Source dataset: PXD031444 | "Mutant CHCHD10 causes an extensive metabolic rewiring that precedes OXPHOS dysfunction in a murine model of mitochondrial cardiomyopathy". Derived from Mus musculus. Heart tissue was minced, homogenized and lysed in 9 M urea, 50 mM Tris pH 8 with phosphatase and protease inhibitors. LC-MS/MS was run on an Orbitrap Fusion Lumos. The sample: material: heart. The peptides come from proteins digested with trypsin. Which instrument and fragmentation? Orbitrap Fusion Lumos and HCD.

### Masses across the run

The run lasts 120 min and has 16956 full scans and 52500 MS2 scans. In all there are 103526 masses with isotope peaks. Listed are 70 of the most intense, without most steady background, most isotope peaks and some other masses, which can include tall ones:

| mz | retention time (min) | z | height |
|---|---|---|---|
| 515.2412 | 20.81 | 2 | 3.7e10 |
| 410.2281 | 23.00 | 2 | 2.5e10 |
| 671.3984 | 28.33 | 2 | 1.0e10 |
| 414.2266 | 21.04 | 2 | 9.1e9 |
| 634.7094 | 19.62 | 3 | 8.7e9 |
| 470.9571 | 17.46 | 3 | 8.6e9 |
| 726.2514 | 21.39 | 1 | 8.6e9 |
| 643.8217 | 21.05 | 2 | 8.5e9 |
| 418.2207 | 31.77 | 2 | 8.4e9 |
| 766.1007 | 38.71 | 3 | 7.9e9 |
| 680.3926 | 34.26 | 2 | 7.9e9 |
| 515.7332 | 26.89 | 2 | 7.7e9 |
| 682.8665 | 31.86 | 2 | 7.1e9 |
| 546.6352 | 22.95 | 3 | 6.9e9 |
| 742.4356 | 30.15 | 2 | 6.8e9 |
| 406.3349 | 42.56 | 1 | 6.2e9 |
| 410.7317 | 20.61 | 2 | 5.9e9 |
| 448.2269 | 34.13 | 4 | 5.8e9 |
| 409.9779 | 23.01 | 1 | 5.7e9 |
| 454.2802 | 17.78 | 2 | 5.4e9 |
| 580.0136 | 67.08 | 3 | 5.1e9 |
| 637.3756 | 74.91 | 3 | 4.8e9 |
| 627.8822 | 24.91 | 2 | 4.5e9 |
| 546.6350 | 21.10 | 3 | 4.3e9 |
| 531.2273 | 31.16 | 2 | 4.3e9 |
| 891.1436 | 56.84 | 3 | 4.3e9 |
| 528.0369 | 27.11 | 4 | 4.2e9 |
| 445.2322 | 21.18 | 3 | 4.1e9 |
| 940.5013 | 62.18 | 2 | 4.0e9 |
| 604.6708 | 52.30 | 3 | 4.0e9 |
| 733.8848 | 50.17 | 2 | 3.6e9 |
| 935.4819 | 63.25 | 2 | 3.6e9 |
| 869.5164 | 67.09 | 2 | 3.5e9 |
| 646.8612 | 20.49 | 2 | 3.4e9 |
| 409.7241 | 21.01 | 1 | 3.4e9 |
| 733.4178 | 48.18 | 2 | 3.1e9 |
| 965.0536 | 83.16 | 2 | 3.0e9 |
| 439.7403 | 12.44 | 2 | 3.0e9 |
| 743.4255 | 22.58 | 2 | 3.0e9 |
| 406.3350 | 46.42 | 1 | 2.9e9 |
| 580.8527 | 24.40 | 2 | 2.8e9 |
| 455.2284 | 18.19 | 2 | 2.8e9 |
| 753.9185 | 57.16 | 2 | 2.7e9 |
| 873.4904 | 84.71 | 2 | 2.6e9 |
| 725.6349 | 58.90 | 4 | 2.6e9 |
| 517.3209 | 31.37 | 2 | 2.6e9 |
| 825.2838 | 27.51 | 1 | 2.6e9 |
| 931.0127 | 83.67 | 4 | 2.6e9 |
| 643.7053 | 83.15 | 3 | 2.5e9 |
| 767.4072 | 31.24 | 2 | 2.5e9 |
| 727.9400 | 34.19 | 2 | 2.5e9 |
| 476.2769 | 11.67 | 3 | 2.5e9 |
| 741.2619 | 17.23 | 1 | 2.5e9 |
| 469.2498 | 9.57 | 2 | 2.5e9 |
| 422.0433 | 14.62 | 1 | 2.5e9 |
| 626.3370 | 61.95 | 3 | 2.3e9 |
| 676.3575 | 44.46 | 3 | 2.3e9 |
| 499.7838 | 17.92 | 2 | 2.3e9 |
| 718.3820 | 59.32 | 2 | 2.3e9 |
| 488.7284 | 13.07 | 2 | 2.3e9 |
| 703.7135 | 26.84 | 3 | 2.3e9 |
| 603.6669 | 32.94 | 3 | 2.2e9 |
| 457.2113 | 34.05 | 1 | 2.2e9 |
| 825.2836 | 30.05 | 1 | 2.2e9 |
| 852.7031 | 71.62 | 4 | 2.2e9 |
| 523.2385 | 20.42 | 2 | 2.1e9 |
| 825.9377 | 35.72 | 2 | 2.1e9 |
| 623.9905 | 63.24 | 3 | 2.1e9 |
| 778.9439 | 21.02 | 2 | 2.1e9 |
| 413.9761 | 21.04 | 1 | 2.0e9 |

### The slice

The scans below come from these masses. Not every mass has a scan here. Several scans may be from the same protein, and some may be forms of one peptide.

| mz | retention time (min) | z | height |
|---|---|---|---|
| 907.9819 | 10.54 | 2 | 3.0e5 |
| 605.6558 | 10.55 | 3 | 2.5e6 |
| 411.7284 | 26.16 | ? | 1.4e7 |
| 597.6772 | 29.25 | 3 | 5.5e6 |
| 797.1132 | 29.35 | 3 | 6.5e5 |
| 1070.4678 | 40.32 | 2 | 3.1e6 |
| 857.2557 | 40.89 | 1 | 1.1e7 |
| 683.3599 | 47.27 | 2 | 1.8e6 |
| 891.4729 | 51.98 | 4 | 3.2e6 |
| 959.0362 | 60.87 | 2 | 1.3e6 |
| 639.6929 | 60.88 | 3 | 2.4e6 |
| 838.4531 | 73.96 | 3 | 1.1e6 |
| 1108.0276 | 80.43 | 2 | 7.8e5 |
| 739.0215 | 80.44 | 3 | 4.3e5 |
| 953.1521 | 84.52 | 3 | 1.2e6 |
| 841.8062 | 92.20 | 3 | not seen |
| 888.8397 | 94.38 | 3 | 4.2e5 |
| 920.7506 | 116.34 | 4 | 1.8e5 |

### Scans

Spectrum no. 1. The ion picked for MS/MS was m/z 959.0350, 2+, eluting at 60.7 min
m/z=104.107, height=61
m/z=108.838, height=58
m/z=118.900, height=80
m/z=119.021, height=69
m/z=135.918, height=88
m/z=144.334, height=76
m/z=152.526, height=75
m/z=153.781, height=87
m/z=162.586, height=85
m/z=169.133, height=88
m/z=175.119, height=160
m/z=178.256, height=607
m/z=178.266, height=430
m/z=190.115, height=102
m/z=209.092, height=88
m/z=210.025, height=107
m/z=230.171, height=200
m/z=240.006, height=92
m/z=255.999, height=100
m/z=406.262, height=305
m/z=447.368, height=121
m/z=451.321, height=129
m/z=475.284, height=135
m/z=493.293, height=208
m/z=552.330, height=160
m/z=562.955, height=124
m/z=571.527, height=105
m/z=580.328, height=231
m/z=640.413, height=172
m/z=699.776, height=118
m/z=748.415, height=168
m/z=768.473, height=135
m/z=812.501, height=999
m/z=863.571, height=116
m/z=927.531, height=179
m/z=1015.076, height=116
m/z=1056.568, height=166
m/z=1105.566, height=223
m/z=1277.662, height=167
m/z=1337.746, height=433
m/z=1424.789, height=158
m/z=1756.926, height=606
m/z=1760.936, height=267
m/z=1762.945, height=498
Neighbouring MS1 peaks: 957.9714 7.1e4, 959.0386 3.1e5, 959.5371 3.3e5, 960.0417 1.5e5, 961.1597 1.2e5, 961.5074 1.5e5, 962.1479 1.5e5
Peak labels: 175.119 y1 +R, 640.413 y6, 812.501 y8 +AT, 927.531 y9 +D, 1056.568 y10 +E, 1337.746 y13 +PAL, 1424.789 y14 +S, 406.262 b1 +[+304.2071]-T, 493.293 b2 +S, 580.328 b3 +S, 748.415 b5 +PA, 1105.566 b8 +LED, 1277.662 b10 +AT, 475.284 b2-H2O, 552.330 a3
Proposed peptide: [+304.2071]-TSSPALEDATPVLGVR (confidence 99%)
From: FH1/FH2 domain-containing protein 3 (Fhod3, Q76LL6)

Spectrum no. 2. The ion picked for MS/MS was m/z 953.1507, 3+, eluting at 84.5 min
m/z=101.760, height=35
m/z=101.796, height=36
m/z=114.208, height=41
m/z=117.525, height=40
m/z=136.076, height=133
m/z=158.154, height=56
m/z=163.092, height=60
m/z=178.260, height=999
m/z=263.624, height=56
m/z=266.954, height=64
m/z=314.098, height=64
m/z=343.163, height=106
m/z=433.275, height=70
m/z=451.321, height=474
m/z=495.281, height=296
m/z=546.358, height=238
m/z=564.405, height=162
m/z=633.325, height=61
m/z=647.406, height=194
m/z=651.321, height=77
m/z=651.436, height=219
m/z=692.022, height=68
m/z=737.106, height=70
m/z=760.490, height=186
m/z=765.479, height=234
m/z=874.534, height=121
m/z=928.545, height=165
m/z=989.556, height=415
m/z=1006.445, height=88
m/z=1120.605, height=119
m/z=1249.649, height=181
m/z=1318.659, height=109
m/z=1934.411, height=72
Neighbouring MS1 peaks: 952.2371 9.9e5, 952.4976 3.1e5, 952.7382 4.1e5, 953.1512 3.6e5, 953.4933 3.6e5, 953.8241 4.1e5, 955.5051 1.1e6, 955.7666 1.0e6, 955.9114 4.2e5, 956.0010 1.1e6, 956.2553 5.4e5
Peak labels: 451.321 y1 +K[+304.2071], 564.405 y2 +L, 651.436 y3 +S, 765.479 y4 +N, 928.545 y5 +Y, 433.275 b1 +[+304.2071]-Q, 546.358 b2 +I, 647.406 b3 +T, 760.490 b4 +L, 874.534 b5 +N, 989.556 b6 +D, 1120.605 b7 +M, 1249.649 b8 +E, 1318.659 b9-H2O, 343.163 int LND, 136.076 Y immonium
Proposed peptide: [+304.2071]-QITLNDMESVDSEYYNSLK[+304.2071] (confidence 99%)
From: E3 ubiquitin-protein ligase NEDD4-like (Nedd4l, Q8CFI0)

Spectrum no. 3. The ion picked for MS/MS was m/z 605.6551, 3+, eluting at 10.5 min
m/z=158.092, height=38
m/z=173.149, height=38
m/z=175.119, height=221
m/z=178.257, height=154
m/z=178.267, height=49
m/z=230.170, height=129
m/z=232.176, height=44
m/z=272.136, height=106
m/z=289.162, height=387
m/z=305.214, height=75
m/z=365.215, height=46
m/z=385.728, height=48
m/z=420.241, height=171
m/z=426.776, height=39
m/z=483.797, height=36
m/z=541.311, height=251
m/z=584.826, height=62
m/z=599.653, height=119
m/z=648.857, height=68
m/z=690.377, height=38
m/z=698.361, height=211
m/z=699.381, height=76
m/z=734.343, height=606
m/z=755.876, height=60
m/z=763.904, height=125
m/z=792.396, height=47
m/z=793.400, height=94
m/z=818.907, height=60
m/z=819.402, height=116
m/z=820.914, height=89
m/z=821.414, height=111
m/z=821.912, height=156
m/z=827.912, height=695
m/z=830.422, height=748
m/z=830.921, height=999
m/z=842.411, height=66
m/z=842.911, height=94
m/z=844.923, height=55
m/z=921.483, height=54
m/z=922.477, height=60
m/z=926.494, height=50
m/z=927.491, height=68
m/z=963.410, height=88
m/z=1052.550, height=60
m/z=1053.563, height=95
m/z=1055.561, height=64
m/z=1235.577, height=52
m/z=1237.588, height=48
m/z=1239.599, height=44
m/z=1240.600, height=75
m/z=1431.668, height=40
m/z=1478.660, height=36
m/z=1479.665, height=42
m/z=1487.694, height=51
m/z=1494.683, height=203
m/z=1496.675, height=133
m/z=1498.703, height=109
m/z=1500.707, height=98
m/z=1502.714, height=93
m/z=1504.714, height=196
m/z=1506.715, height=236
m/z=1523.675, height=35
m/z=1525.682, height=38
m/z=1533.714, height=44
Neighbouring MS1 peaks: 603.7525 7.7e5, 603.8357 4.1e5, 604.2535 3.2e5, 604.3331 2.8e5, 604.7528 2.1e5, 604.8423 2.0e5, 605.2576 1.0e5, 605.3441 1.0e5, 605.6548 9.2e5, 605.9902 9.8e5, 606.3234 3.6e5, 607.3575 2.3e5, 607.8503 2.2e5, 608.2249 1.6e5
Peak labels: 175.119 y1 +R, 289.162 y2 +N, 734.343 y6, 963.410 y9 +GGD, 698.361 y10(2+) +K[+304.2071], 420.241 b1 +[+304.2071]-D, 426.776 b2(2+) +K[+304.2071], 483.797 b4(2+) +GG, 541.311 b5(2+) +D, 584.826 b6(2+) +S, 648.857 b7(2+) +Q, 699.381 b8(2+) +T, 763.904 b9(2+) +E, 158.092 y1-NH3, 272.136 y2-NH3, 690.377 b8-H2O(2+), 599.653 parent-H2O(3+), 305.214 tag ion
Proposed peptide: [+304.2071]-DK[+304.2071]GGDSQTENR (confidence 99%)
From: FH1/FH2 domain-containing protein 3 (Fhod3, Q76LL6)

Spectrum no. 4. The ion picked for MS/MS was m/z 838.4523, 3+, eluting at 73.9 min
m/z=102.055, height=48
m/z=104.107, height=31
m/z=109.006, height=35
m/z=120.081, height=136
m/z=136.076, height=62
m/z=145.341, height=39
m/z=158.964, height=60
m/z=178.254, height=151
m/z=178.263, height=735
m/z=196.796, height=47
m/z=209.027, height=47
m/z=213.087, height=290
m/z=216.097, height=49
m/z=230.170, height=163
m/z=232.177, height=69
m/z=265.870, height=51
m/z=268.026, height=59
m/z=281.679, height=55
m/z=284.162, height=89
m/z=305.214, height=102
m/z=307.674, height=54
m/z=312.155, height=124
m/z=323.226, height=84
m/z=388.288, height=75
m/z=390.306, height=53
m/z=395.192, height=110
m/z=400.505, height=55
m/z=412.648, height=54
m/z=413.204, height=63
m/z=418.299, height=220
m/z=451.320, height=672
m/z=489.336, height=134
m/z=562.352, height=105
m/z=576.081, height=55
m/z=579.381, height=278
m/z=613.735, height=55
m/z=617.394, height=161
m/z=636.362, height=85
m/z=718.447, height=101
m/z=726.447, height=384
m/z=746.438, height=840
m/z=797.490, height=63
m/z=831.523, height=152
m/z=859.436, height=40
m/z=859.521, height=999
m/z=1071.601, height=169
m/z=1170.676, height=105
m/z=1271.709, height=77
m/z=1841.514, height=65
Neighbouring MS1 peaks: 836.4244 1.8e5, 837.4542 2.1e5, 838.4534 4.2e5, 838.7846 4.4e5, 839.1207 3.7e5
Peak labels: 451.320 y1 +K[+304.2071], 579.381 y2 +Q, 726.447 y3 +F, 797.490 y4 +A, 418.299 b1 +[+304.2071]-L, 489.336 b2 +A, 617.394 b3 +Q, 746.438 b4 +E, 859.521 b5 +L, 1071.601 b7 +PD, 1170.676 b8 +V, 1271.709 b9 +T, 562.352 y2-NH3, 281.679 y2-NH3(2+), 390.306 a1, 718.447 a4, 831.523 a5, 213.087 int PD, 216.097 int TN, 312.155 int PDV, 413.204 int PDVT, 102.055 E immonium, 120.081 F immonium, 305.214 tag ion
Proposed peptide: [+304.2071]-LAQELPDVTNEDSAFQK[+304.2071] (confidence 99%)
From: Regulator of microtubule dynamics protein 3 (Rmdn3, Q3UJU9)

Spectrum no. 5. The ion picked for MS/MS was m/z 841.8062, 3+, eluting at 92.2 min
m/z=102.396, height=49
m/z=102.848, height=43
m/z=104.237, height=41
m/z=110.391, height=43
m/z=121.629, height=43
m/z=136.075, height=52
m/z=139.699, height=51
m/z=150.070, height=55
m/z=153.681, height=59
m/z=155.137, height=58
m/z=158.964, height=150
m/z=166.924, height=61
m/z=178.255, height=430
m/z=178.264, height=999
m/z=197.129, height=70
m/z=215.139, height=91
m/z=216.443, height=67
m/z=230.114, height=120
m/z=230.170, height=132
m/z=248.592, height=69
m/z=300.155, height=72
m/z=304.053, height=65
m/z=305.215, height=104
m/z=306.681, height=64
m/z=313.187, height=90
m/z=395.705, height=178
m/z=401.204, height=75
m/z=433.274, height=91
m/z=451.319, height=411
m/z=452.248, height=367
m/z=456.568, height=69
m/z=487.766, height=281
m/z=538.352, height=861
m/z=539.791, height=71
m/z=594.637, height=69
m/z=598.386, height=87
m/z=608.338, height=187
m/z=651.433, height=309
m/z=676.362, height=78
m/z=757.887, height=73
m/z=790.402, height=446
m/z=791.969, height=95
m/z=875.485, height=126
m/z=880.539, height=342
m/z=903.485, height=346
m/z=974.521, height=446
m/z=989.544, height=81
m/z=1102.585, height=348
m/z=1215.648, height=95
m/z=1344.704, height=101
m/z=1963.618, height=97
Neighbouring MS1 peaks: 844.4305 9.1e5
Peak labels: 451.319 y1 +K[+304.2071], 538.352 y2 +S, 651.433 y3 +L, 880.539 y5 +TQ, 433.274 b1 +[+304.2071]-Q, 676.362 b3 +NE, 790.402 b4 +N, 903.485 b5 +L, 974.521 b6 +A, 1102.585 b7 +Q, 1215.648 b8 +L, 1344.704 b9 +E, 875.485 a5, 197.129 int IT-H2O, 215.139 int IT, 230.114 int TQ, 300.155 int LEG, 313.187 int LAQ, 401.204 int GEIT, 305.215 tag ion
Proposed peptide: [+304.2071]-QNENLAQLEGEITQLSK[+304.2071] (confidence 99%)
From: E3 ubiquitin-protein ligase TRIM7 (Trim7, Q923T7)

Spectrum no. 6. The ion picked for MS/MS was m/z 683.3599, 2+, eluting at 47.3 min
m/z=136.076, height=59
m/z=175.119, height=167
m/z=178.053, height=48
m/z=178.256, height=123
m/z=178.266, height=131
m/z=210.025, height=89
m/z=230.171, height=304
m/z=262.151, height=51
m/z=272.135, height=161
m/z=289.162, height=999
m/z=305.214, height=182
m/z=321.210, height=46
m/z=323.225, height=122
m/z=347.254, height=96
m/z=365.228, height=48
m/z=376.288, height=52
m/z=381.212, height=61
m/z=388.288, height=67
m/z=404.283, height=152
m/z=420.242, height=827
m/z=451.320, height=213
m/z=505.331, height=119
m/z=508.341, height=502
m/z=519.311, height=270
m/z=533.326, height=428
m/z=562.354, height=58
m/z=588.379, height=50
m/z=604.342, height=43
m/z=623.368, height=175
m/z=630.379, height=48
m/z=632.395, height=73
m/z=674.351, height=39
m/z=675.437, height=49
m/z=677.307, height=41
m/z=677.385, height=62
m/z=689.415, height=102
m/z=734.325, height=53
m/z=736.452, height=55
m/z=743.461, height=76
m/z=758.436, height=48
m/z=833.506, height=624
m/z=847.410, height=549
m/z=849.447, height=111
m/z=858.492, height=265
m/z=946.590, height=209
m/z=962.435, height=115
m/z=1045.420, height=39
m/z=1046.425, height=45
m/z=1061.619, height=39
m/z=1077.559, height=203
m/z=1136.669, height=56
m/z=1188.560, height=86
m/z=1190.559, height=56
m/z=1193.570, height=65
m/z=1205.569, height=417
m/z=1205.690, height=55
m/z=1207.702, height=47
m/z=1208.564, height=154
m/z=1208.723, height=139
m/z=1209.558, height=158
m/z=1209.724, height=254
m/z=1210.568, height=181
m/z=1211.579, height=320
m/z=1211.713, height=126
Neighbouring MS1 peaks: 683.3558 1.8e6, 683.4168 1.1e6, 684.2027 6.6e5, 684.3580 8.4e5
Peak labels: 175.119 y1 +R, 289.162 y2 +N, 677.307 y5 +C[+57.0215]LD, 734.325 y6 +G, 847.410 y7 +I, 962.435 y8 +D, 404.283 b1 +[+304.2071]-V, 519.311 b2 +D, 632.395 b3 +I, 689.415 b4 +G, 849.447 b5 +C[+57.0215], 1077.559 b7 +LD, 272.135 y2-NH3, 376.288 a1, 674.351 parent-H2O(2+), 305.214 tag ion
Proposed peptide: [+304.2071]-VDIGC[+57.0215]LDNR (confidence 99%)
From: FH1/FH2 domain-containing protein 3 (Fhod3, Q76LL6)

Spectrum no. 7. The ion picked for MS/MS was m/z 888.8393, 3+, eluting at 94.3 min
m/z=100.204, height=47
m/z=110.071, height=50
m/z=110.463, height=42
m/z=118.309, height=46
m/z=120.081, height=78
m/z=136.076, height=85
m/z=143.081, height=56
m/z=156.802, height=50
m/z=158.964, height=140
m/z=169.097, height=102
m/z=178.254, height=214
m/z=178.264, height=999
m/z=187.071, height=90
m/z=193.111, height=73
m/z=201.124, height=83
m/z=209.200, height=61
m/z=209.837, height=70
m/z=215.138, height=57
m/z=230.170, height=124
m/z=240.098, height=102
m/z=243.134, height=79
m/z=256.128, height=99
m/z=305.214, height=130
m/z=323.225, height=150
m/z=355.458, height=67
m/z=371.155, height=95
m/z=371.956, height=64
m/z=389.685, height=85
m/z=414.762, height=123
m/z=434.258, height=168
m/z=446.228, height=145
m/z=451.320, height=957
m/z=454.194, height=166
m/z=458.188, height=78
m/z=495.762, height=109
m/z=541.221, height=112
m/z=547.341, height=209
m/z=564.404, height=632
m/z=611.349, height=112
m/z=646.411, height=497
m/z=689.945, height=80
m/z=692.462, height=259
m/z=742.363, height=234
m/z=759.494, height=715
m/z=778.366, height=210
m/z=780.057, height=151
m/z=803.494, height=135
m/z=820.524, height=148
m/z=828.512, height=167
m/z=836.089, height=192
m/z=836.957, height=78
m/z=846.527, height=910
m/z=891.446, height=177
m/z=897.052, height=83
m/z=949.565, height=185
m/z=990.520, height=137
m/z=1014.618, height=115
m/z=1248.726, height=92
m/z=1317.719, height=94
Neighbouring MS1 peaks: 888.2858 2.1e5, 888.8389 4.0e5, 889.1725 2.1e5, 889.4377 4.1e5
Peak labels: 451.320 y1 +K[+304.2071], 564.404 y2 +L, 692.462 y3 +Q, 820.524 y4 +Q, 949.565 y5 +E, 434.258 b1 +[+304.2071]-E, 547.341 b2 +I, 646.411 b3 +V, 759.494 b4 +I, 846.527 b5 +S, 1014.618 b7 +PA, 1317.719 b10 +SDT, 803.494 y4-NH3, 828.512 b5-H2O, 169.097 int PA, 187.071 int GE, 201.124 int IS, 215.138 int EL-CO, 243.134 int EL, 256.128 int SPA, 371.155 int PASD, 305.214 tag ion
Proposed peptide: [+304.2071]-EIVISPASDTVGELEQQLK[+304.2071] (confidence 99%)
From: Protein Hook homolog 1 (Hook1, Q8BIL5)

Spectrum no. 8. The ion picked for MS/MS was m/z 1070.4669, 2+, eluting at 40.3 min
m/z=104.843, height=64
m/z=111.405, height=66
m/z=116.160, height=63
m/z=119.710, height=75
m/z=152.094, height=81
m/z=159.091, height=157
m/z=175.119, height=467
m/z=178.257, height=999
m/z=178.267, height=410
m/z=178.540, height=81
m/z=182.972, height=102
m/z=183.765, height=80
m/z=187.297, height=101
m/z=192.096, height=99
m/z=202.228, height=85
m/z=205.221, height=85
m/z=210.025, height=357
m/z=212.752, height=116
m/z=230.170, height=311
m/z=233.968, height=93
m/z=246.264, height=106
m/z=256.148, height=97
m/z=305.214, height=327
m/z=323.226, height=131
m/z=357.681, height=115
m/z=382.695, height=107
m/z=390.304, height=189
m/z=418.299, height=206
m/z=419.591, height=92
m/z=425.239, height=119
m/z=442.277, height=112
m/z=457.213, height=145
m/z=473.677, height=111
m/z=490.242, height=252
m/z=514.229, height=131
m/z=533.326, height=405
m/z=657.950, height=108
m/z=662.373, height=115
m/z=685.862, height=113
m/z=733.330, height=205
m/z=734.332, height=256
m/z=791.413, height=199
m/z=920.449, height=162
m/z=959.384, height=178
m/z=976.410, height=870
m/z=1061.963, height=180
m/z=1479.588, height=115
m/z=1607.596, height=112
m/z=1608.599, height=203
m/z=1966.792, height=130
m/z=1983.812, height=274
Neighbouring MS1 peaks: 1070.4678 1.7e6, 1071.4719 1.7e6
Peak labels: 175.119 y1 +R, 490.242 y3 +WE, 733.330 y6 +GGE, 976.410 y8 +NE, 1607.596 y13, 418.299 b1 +[+304.2071]-L, 533.326 b2 +D, 662.373 b3 +E, 791.413 b4 +E, 920.449 b5 +E, 959.384 y8-NH3, 390.304 a1, 1061.963 parent-NH3(2+), 159.091 W immonium, 305.214 tag ion, 1608.599 y13+i
Proposed peptide: [+304.2071]-LDEEEEDNEGGEWER (confidence 99%)
From: Eukaryotic translation initiation factor 3 subunit C (Eif3c, Q8R1B4)

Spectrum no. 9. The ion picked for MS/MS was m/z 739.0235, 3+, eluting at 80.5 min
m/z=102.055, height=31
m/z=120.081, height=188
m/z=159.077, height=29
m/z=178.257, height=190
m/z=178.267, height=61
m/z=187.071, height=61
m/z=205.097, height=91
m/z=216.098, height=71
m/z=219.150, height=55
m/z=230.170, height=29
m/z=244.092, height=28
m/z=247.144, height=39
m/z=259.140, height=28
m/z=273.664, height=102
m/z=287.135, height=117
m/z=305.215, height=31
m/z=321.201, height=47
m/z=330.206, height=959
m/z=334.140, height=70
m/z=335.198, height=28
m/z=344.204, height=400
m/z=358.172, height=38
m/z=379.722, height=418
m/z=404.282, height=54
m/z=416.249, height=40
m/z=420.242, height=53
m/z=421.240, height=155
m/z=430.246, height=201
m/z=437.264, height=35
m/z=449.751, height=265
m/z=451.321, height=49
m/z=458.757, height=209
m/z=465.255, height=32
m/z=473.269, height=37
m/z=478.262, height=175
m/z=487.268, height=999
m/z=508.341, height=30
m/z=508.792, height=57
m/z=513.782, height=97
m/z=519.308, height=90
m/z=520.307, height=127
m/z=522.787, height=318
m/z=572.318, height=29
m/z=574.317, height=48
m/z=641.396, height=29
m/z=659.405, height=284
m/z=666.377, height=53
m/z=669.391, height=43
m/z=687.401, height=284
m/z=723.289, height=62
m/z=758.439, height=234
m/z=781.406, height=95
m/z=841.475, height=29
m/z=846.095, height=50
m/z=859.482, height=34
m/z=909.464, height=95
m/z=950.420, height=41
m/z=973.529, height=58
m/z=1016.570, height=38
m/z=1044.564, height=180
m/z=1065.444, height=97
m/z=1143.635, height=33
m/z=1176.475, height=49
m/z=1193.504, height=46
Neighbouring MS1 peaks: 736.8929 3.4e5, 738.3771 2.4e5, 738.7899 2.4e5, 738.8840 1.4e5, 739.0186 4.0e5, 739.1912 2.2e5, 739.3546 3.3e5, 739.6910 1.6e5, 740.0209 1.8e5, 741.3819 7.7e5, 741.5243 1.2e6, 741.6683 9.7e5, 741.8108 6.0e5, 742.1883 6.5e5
Peak labels: 723.289 y5, 950.420 y7 +NL, 1065.444 y8 +D, 1193.504 y9 +Q, 404.282 b1 +[+304.2071]-V, 519.308 b2 +D, 666.377 b3 +F, 781.406 b4 +D, 909.464 b5 +Q, 287.135 y2-NH3, 1176.475 y9-NH3, 102.055 E immonium, 120.081 F immonium, 305.215 tag ion
Proposed peptide: [+304.2071]-VDFDQLQDNLC[+57.0215]QMER (confidence 90%)
From: FH1/FH2 domain-containing protein 3 (Fhod3, Q76LL6)

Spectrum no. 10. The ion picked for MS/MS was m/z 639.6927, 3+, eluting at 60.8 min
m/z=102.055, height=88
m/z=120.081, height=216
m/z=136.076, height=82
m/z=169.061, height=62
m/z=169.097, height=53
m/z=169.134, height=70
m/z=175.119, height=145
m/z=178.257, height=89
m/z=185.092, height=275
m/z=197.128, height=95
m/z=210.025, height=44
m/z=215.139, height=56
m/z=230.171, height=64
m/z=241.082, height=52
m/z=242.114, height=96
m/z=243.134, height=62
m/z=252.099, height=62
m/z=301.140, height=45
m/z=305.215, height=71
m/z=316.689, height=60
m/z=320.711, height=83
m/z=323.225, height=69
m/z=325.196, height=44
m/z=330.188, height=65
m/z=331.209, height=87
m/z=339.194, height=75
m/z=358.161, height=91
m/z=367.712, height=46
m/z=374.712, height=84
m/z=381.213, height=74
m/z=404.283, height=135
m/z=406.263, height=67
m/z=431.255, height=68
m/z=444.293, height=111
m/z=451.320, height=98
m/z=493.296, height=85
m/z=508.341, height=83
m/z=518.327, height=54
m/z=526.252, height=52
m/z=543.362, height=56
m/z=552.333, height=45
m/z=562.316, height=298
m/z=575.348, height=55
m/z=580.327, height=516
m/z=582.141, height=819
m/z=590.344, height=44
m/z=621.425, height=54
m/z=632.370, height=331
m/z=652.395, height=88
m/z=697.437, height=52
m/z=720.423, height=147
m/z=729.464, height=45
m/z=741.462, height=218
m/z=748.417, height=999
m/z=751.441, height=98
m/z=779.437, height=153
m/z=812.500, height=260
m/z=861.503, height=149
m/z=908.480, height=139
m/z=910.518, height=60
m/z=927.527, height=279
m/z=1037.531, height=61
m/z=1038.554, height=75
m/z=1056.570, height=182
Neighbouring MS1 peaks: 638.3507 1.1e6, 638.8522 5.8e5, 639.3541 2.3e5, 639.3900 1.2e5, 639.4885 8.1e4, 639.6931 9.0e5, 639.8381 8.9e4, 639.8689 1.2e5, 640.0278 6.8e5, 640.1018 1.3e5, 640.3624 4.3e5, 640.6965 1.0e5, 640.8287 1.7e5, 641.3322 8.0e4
Same neutral mass as scan 1, at another charge and at about the same time. Shared peaks include that scan's b1, b2, b3, b5, y1, y8, y9 and y10.
Peak labels: 175.119 y1 +R, 331.209 y3 +GV, 444.293 y4 +L, 543.362 y5 +V, 320.711 y6(2+) +P, 741.462 y7 +T, 812.500 y8 +A, 927.527 y9 +D, 1056.570 y10 +E, 406.263 b1 +[+304.2071]-T, 493.296 b2 +S, 580.327 b3 +S, 748.417 b5 +PA, 861.503 b6 +L, 1038.554 y10-H2O, 562.316 b3-H2O, 552.333 a3, 720.423 a5, 169.097 int PA, 169.134 int PV-CO, 185.092 int SP, 197.128 int PV, 215.139 int LE-CO, 243.134 int LE, 358.161 int LED, 526.252 int PALED, 102.055 E immonium, 305.215 tag ion
Proposed peptide: [+304.2071]-TSSPALEDATPVLGVR (confidence 99%)
From: FH1/FH2 domain-containing protein 3 (Fhod3, Q76LL6)

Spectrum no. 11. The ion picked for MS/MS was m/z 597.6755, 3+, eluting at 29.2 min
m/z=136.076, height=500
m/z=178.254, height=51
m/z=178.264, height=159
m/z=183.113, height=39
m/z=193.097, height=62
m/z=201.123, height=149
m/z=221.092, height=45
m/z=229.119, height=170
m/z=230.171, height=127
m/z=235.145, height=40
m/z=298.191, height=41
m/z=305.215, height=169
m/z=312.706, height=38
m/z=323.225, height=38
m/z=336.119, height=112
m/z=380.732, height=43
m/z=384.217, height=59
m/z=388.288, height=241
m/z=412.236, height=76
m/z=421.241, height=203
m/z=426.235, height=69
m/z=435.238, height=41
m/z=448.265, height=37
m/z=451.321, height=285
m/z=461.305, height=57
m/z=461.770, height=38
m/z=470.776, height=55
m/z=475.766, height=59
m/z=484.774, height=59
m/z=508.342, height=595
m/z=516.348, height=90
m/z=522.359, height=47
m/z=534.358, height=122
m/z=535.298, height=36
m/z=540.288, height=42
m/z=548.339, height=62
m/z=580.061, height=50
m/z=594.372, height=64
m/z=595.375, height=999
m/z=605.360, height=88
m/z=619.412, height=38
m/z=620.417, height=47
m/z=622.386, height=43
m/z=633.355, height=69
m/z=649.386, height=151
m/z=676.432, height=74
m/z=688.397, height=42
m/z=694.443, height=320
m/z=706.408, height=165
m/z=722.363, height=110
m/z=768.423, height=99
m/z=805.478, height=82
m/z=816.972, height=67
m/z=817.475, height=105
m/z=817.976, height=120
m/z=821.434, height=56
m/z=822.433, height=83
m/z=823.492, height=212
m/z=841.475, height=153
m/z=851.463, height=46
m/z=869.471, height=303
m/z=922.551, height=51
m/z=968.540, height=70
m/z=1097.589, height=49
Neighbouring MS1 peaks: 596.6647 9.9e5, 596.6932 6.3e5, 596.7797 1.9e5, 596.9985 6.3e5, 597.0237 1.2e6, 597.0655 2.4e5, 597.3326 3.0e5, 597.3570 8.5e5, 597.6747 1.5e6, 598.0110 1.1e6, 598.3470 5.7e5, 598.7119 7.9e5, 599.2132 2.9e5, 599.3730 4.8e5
Peak labels: 451.321 y1 +K[+304.2071], 508.342 y2 +G, 595.375 y3 +S, 298.191 y3(2+), 694.443 y4 +V, 823.492 y5 +E, 922.551 y6 +V, 534.358 b2 +TK[+304.2071], 649.386 b3 +D, 706.408 b4 +G, 869.471 b5 +Y, 435.238 b5(2+), 968.540 b6 +V, 484.774 b6(2+), 1097.589 b7 +E, 676.432 y4-H2O, 805.478 y5-H2O, 516.348 b2-H2O, 688.397 b4-H2O, 851.463 b5-H2O, 426.235 b5-H2O(2+), 475.766 b6-H2O(2+), 540.288 b7-H2O(2+), 841.475 a5, 193.097 int GY-CO, 201.123 int VE-CO, 221.092 int GY, 229.119 int VE, 336.119 int DGY, 548.339 int K[+304.2071]D, 605.360 int K[+304.2071]DG, 768.423 int K[+304.2071]DGY, 136.076 Y immonium, 305.215 tag ion
Proposed peptide: TK[+304.2071]DGYVEVSGK[+304.2071] (confidence 99%)
From: Heat shock protein beta-8 (Hspb8, Q9JK92)

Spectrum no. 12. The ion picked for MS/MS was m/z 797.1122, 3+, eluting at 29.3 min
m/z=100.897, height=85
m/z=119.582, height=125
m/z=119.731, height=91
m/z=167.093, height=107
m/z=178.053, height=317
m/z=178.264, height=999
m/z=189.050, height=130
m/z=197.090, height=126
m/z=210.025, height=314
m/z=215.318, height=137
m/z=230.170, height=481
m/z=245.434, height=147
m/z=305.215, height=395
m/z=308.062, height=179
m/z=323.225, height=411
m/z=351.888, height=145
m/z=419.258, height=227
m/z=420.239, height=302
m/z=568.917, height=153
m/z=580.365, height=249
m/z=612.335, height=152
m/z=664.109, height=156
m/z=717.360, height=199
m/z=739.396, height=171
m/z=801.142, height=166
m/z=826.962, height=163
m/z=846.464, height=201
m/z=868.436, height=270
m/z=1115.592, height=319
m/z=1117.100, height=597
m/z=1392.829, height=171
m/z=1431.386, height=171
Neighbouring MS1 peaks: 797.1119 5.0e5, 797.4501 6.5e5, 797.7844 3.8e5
Peak labels: 580.365 y2 +EK[+304.2071], 846.464 y4 +HE, 420.239 b1 +[+304.2071]-D, 739.396 b4 +GYV, 868.436 b5 +E, 612.335 a3, 305.215 tag ion
Proposed peptide: [+304.2071]-DGYVEVSGK[+304.2071]HEEK[+304.2071] (confidence 85%)
From: Heat shock protein beta-8 (Hspb8, Q9JK92)

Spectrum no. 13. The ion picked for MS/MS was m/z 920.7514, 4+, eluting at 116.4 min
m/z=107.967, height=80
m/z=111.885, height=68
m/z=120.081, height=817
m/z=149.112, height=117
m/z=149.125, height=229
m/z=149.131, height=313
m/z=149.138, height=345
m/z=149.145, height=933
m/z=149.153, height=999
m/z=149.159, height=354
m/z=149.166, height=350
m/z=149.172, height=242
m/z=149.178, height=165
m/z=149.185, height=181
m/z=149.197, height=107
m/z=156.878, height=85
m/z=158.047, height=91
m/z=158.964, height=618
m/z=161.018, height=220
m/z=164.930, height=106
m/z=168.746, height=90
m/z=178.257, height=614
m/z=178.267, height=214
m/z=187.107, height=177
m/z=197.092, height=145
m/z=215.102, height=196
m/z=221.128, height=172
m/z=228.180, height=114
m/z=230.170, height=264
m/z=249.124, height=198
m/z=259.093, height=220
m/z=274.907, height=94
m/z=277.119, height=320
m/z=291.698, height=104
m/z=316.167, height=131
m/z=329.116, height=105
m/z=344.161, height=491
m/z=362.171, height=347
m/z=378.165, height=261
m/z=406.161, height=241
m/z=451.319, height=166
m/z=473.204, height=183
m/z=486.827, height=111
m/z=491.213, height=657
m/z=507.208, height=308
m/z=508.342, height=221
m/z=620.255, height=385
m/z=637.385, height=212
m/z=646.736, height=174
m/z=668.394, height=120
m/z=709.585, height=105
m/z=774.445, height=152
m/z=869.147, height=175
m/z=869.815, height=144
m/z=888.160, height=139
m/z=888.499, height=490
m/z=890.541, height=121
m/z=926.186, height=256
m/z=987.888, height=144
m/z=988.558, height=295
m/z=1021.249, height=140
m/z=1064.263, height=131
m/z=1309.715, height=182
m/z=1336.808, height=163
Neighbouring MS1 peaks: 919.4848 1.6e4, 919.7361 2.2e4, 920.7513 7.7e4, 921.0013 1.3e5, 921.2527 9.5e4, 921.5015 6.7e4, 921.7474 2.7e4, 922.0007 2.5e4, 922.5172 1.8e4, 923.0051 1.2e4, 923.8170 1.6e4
Peak labels: 451.319 y1 +K[+304.2071], 508.342 y2 +G, 637.385 y3 +E, 774.445 y4 +H, 668.394 y6(2+) +K[+304.2071]E, 646.736 y9(3+) +K[+304.2071]AV, 869.147 y14(3+), 888.160 y15(3+) +G, 987.888 y18(3+) +SVL, 215.102 b2 +[+42.0106]-AT, 362.171 b3 +F, 491.213 b4 +E, 620.255 b5 +E, 197.092 b2-H2O, 344.161 b3-H2O, 473.204 b4-H2O, 187.107 a2, 378.165 int TFE, 406.161 int FEE, 507.208 int TFEE, 120.081 F immonium
Proposed peptide: [+42.0106]-ATFEEVSVLGFEEFDK[+304.2071]AVK[+304.2071]EHEGK[+304.2071] (confidence 99%)
From: Thioredoxin domain-containing protein 17 (Txndc17, Q9CQM5)

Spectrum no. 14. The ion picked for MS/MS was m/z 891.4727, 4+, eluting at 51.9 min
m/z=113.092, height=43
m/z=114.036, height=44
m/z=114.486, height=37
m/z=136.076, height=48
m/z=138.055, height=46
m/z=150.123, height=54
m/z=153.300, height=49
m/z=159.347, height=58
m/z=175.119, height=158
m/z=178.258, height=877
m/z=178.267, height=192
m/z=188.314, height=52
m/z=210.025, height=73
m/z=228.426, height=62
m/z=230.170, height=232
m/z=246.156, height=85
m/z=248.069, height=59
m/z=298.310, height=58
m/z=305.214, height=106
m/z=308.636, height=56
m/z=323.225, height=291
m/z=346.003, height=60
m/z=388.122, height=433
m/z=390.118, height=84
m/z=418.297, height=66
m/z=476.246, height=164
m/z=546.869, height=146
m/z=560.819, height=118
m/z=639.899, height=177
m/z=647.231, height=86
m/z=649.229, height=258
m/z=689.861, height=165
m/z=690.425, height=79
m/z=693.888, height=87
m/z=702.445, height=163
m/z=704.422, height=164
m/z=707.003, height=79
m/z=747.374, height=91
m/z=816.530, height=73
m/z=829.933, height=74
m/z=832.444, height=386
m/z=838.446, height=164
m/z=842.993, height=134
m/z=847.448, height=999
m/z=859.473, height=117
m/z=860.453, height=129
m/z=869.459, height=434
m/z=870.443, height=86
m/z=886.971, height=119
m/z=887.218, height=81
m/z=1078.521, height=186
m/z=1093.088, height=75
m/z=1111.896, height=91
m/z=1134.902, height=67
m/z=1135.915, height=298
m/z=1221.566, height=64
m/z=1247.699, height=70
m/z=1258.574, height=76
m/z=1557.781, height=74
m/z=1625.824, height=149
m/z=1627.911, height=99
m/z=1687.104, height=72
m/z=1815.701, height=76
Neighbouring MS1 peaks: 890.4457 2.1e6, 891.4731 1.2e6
Peak labels: 175.119 y1 +R, 246.156 y2 +A, 476.246 y4 +ET, 560.819 y7(2+) +PK[+304.2071]D, 689.861 y9(2+) +EE, 747.374 y10(2+) +D, 1078.521 y16(2+), 418.297 b1 +[+304.2071]-L, 546.869 b4(2+) +LK[+304.2071]E, 639.899 b6(2+) +GE, 704.422 b7(2+) +E, 1093.088 b14(2+), 886.971 parent-H2O(4+), 887.218 parent-NH3(4+), 136.076 Y immonium, 305.214 tag ion
Proposed peptide: [+304.2071]-LLK[+304.2071]EGEEPTVYSDDEEPK[+304.2071]DETAR (confidence 90%)
From: Membrane-associated progesterone receptor component 1 (Pgrmc1, O55022)

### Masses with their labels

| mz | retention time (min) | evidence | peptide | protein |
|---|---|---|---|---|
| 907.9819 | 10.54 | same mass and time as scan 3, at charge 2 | [+304.2071]-DK[+304.2071]GGDSQTENR | Fhod3 |
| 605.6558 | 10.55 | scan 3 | [+304.2071]-DK[+304.2071]GGDSQTENR | Fhod3 |
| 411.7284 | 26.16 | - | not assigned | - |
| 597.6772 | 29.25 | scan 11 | TK[+304.2071]DGYVEVSGK[+304.2071] | Hspb8 |
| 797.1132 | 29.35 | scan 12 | [+304.2071]-DGYVEVSGK[+304.2071]HEEK[+304.2071] | Hspb8 |
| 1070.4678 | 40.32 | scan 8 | [+304.2071]-LDEEEEDNEGGEWER | Eif3c |
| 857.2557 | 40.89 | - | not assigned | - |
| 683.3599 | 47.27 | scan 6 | [+304.2071]-VDIGC[+57.0215]LDNR | Fhod3 |
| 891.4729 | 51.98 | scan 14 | [+304.2071]-LLK[+304.2071]EGEEPTVYSDDEEPK[+304.2071]DETAR | Pgrmc1 |
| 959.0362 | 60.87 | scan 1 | [+304.2071]-TSSPALEDATPVLGVR | Fhod3 |
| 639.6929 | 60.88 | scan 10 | [+304.2071]-TSSPALEDATPVLGVR | Fhod3 |
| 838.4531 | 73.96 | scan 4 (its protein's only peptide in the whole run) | [+304.2071]-LAQELPDVTNEDSAFQK[+304.2071] | Rmdn3 (rests on one peptide) |
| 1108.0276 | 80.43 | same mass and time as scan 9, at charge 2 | [+304.2071]-VDFDQLQDNLC[+57.0215]QMER | Fhod3 |
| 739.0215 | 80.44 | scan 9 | [+304.2071]-VDFDQLQDNLC[+57.0215]QMER | Fhod3 |
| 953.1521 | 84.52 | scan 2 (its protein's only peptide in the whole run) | [+304.2071]-QITLNDMESVDSEYYNSLK[+304.2071] | Nedd4l (rests on one peptide) |
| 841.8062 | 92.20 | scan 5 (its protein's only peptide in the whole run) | [+304.2071]-QNENLAQLEGEITQLSK[+304.2071] | Trim7 (rests on one peptide) |
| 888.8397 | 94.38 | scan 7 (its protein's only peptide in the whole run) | [+304.2071]-EIVISPASDTVGELEQQLK[+304.2071] | Hook1 (rests on one peptide) |
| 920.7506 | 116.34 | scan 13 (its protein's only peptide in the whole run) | [+42.0106]-ATFEEVSVLGFEEFDK[+304.2071]AVK[+304.2071]EHEGK[+304.2071] | Txndc17 (rests on one peptide) |

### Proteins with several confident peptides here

- Scans 1, 3, 6, 9 and 10: 4 peptides of FH1/FH2 domain-containing protein 3 (Fhod3, Q76LL6). These scans cover residues 541-551, 892-900, 1312-1326 and 1475-1490 of its 1578 residues.
- Scans 11 and 12: 2 peptides of Heat shock protein beta-8 (Hspb8, Q9JK92). These scans cover residues 114-128 of its 196 residues.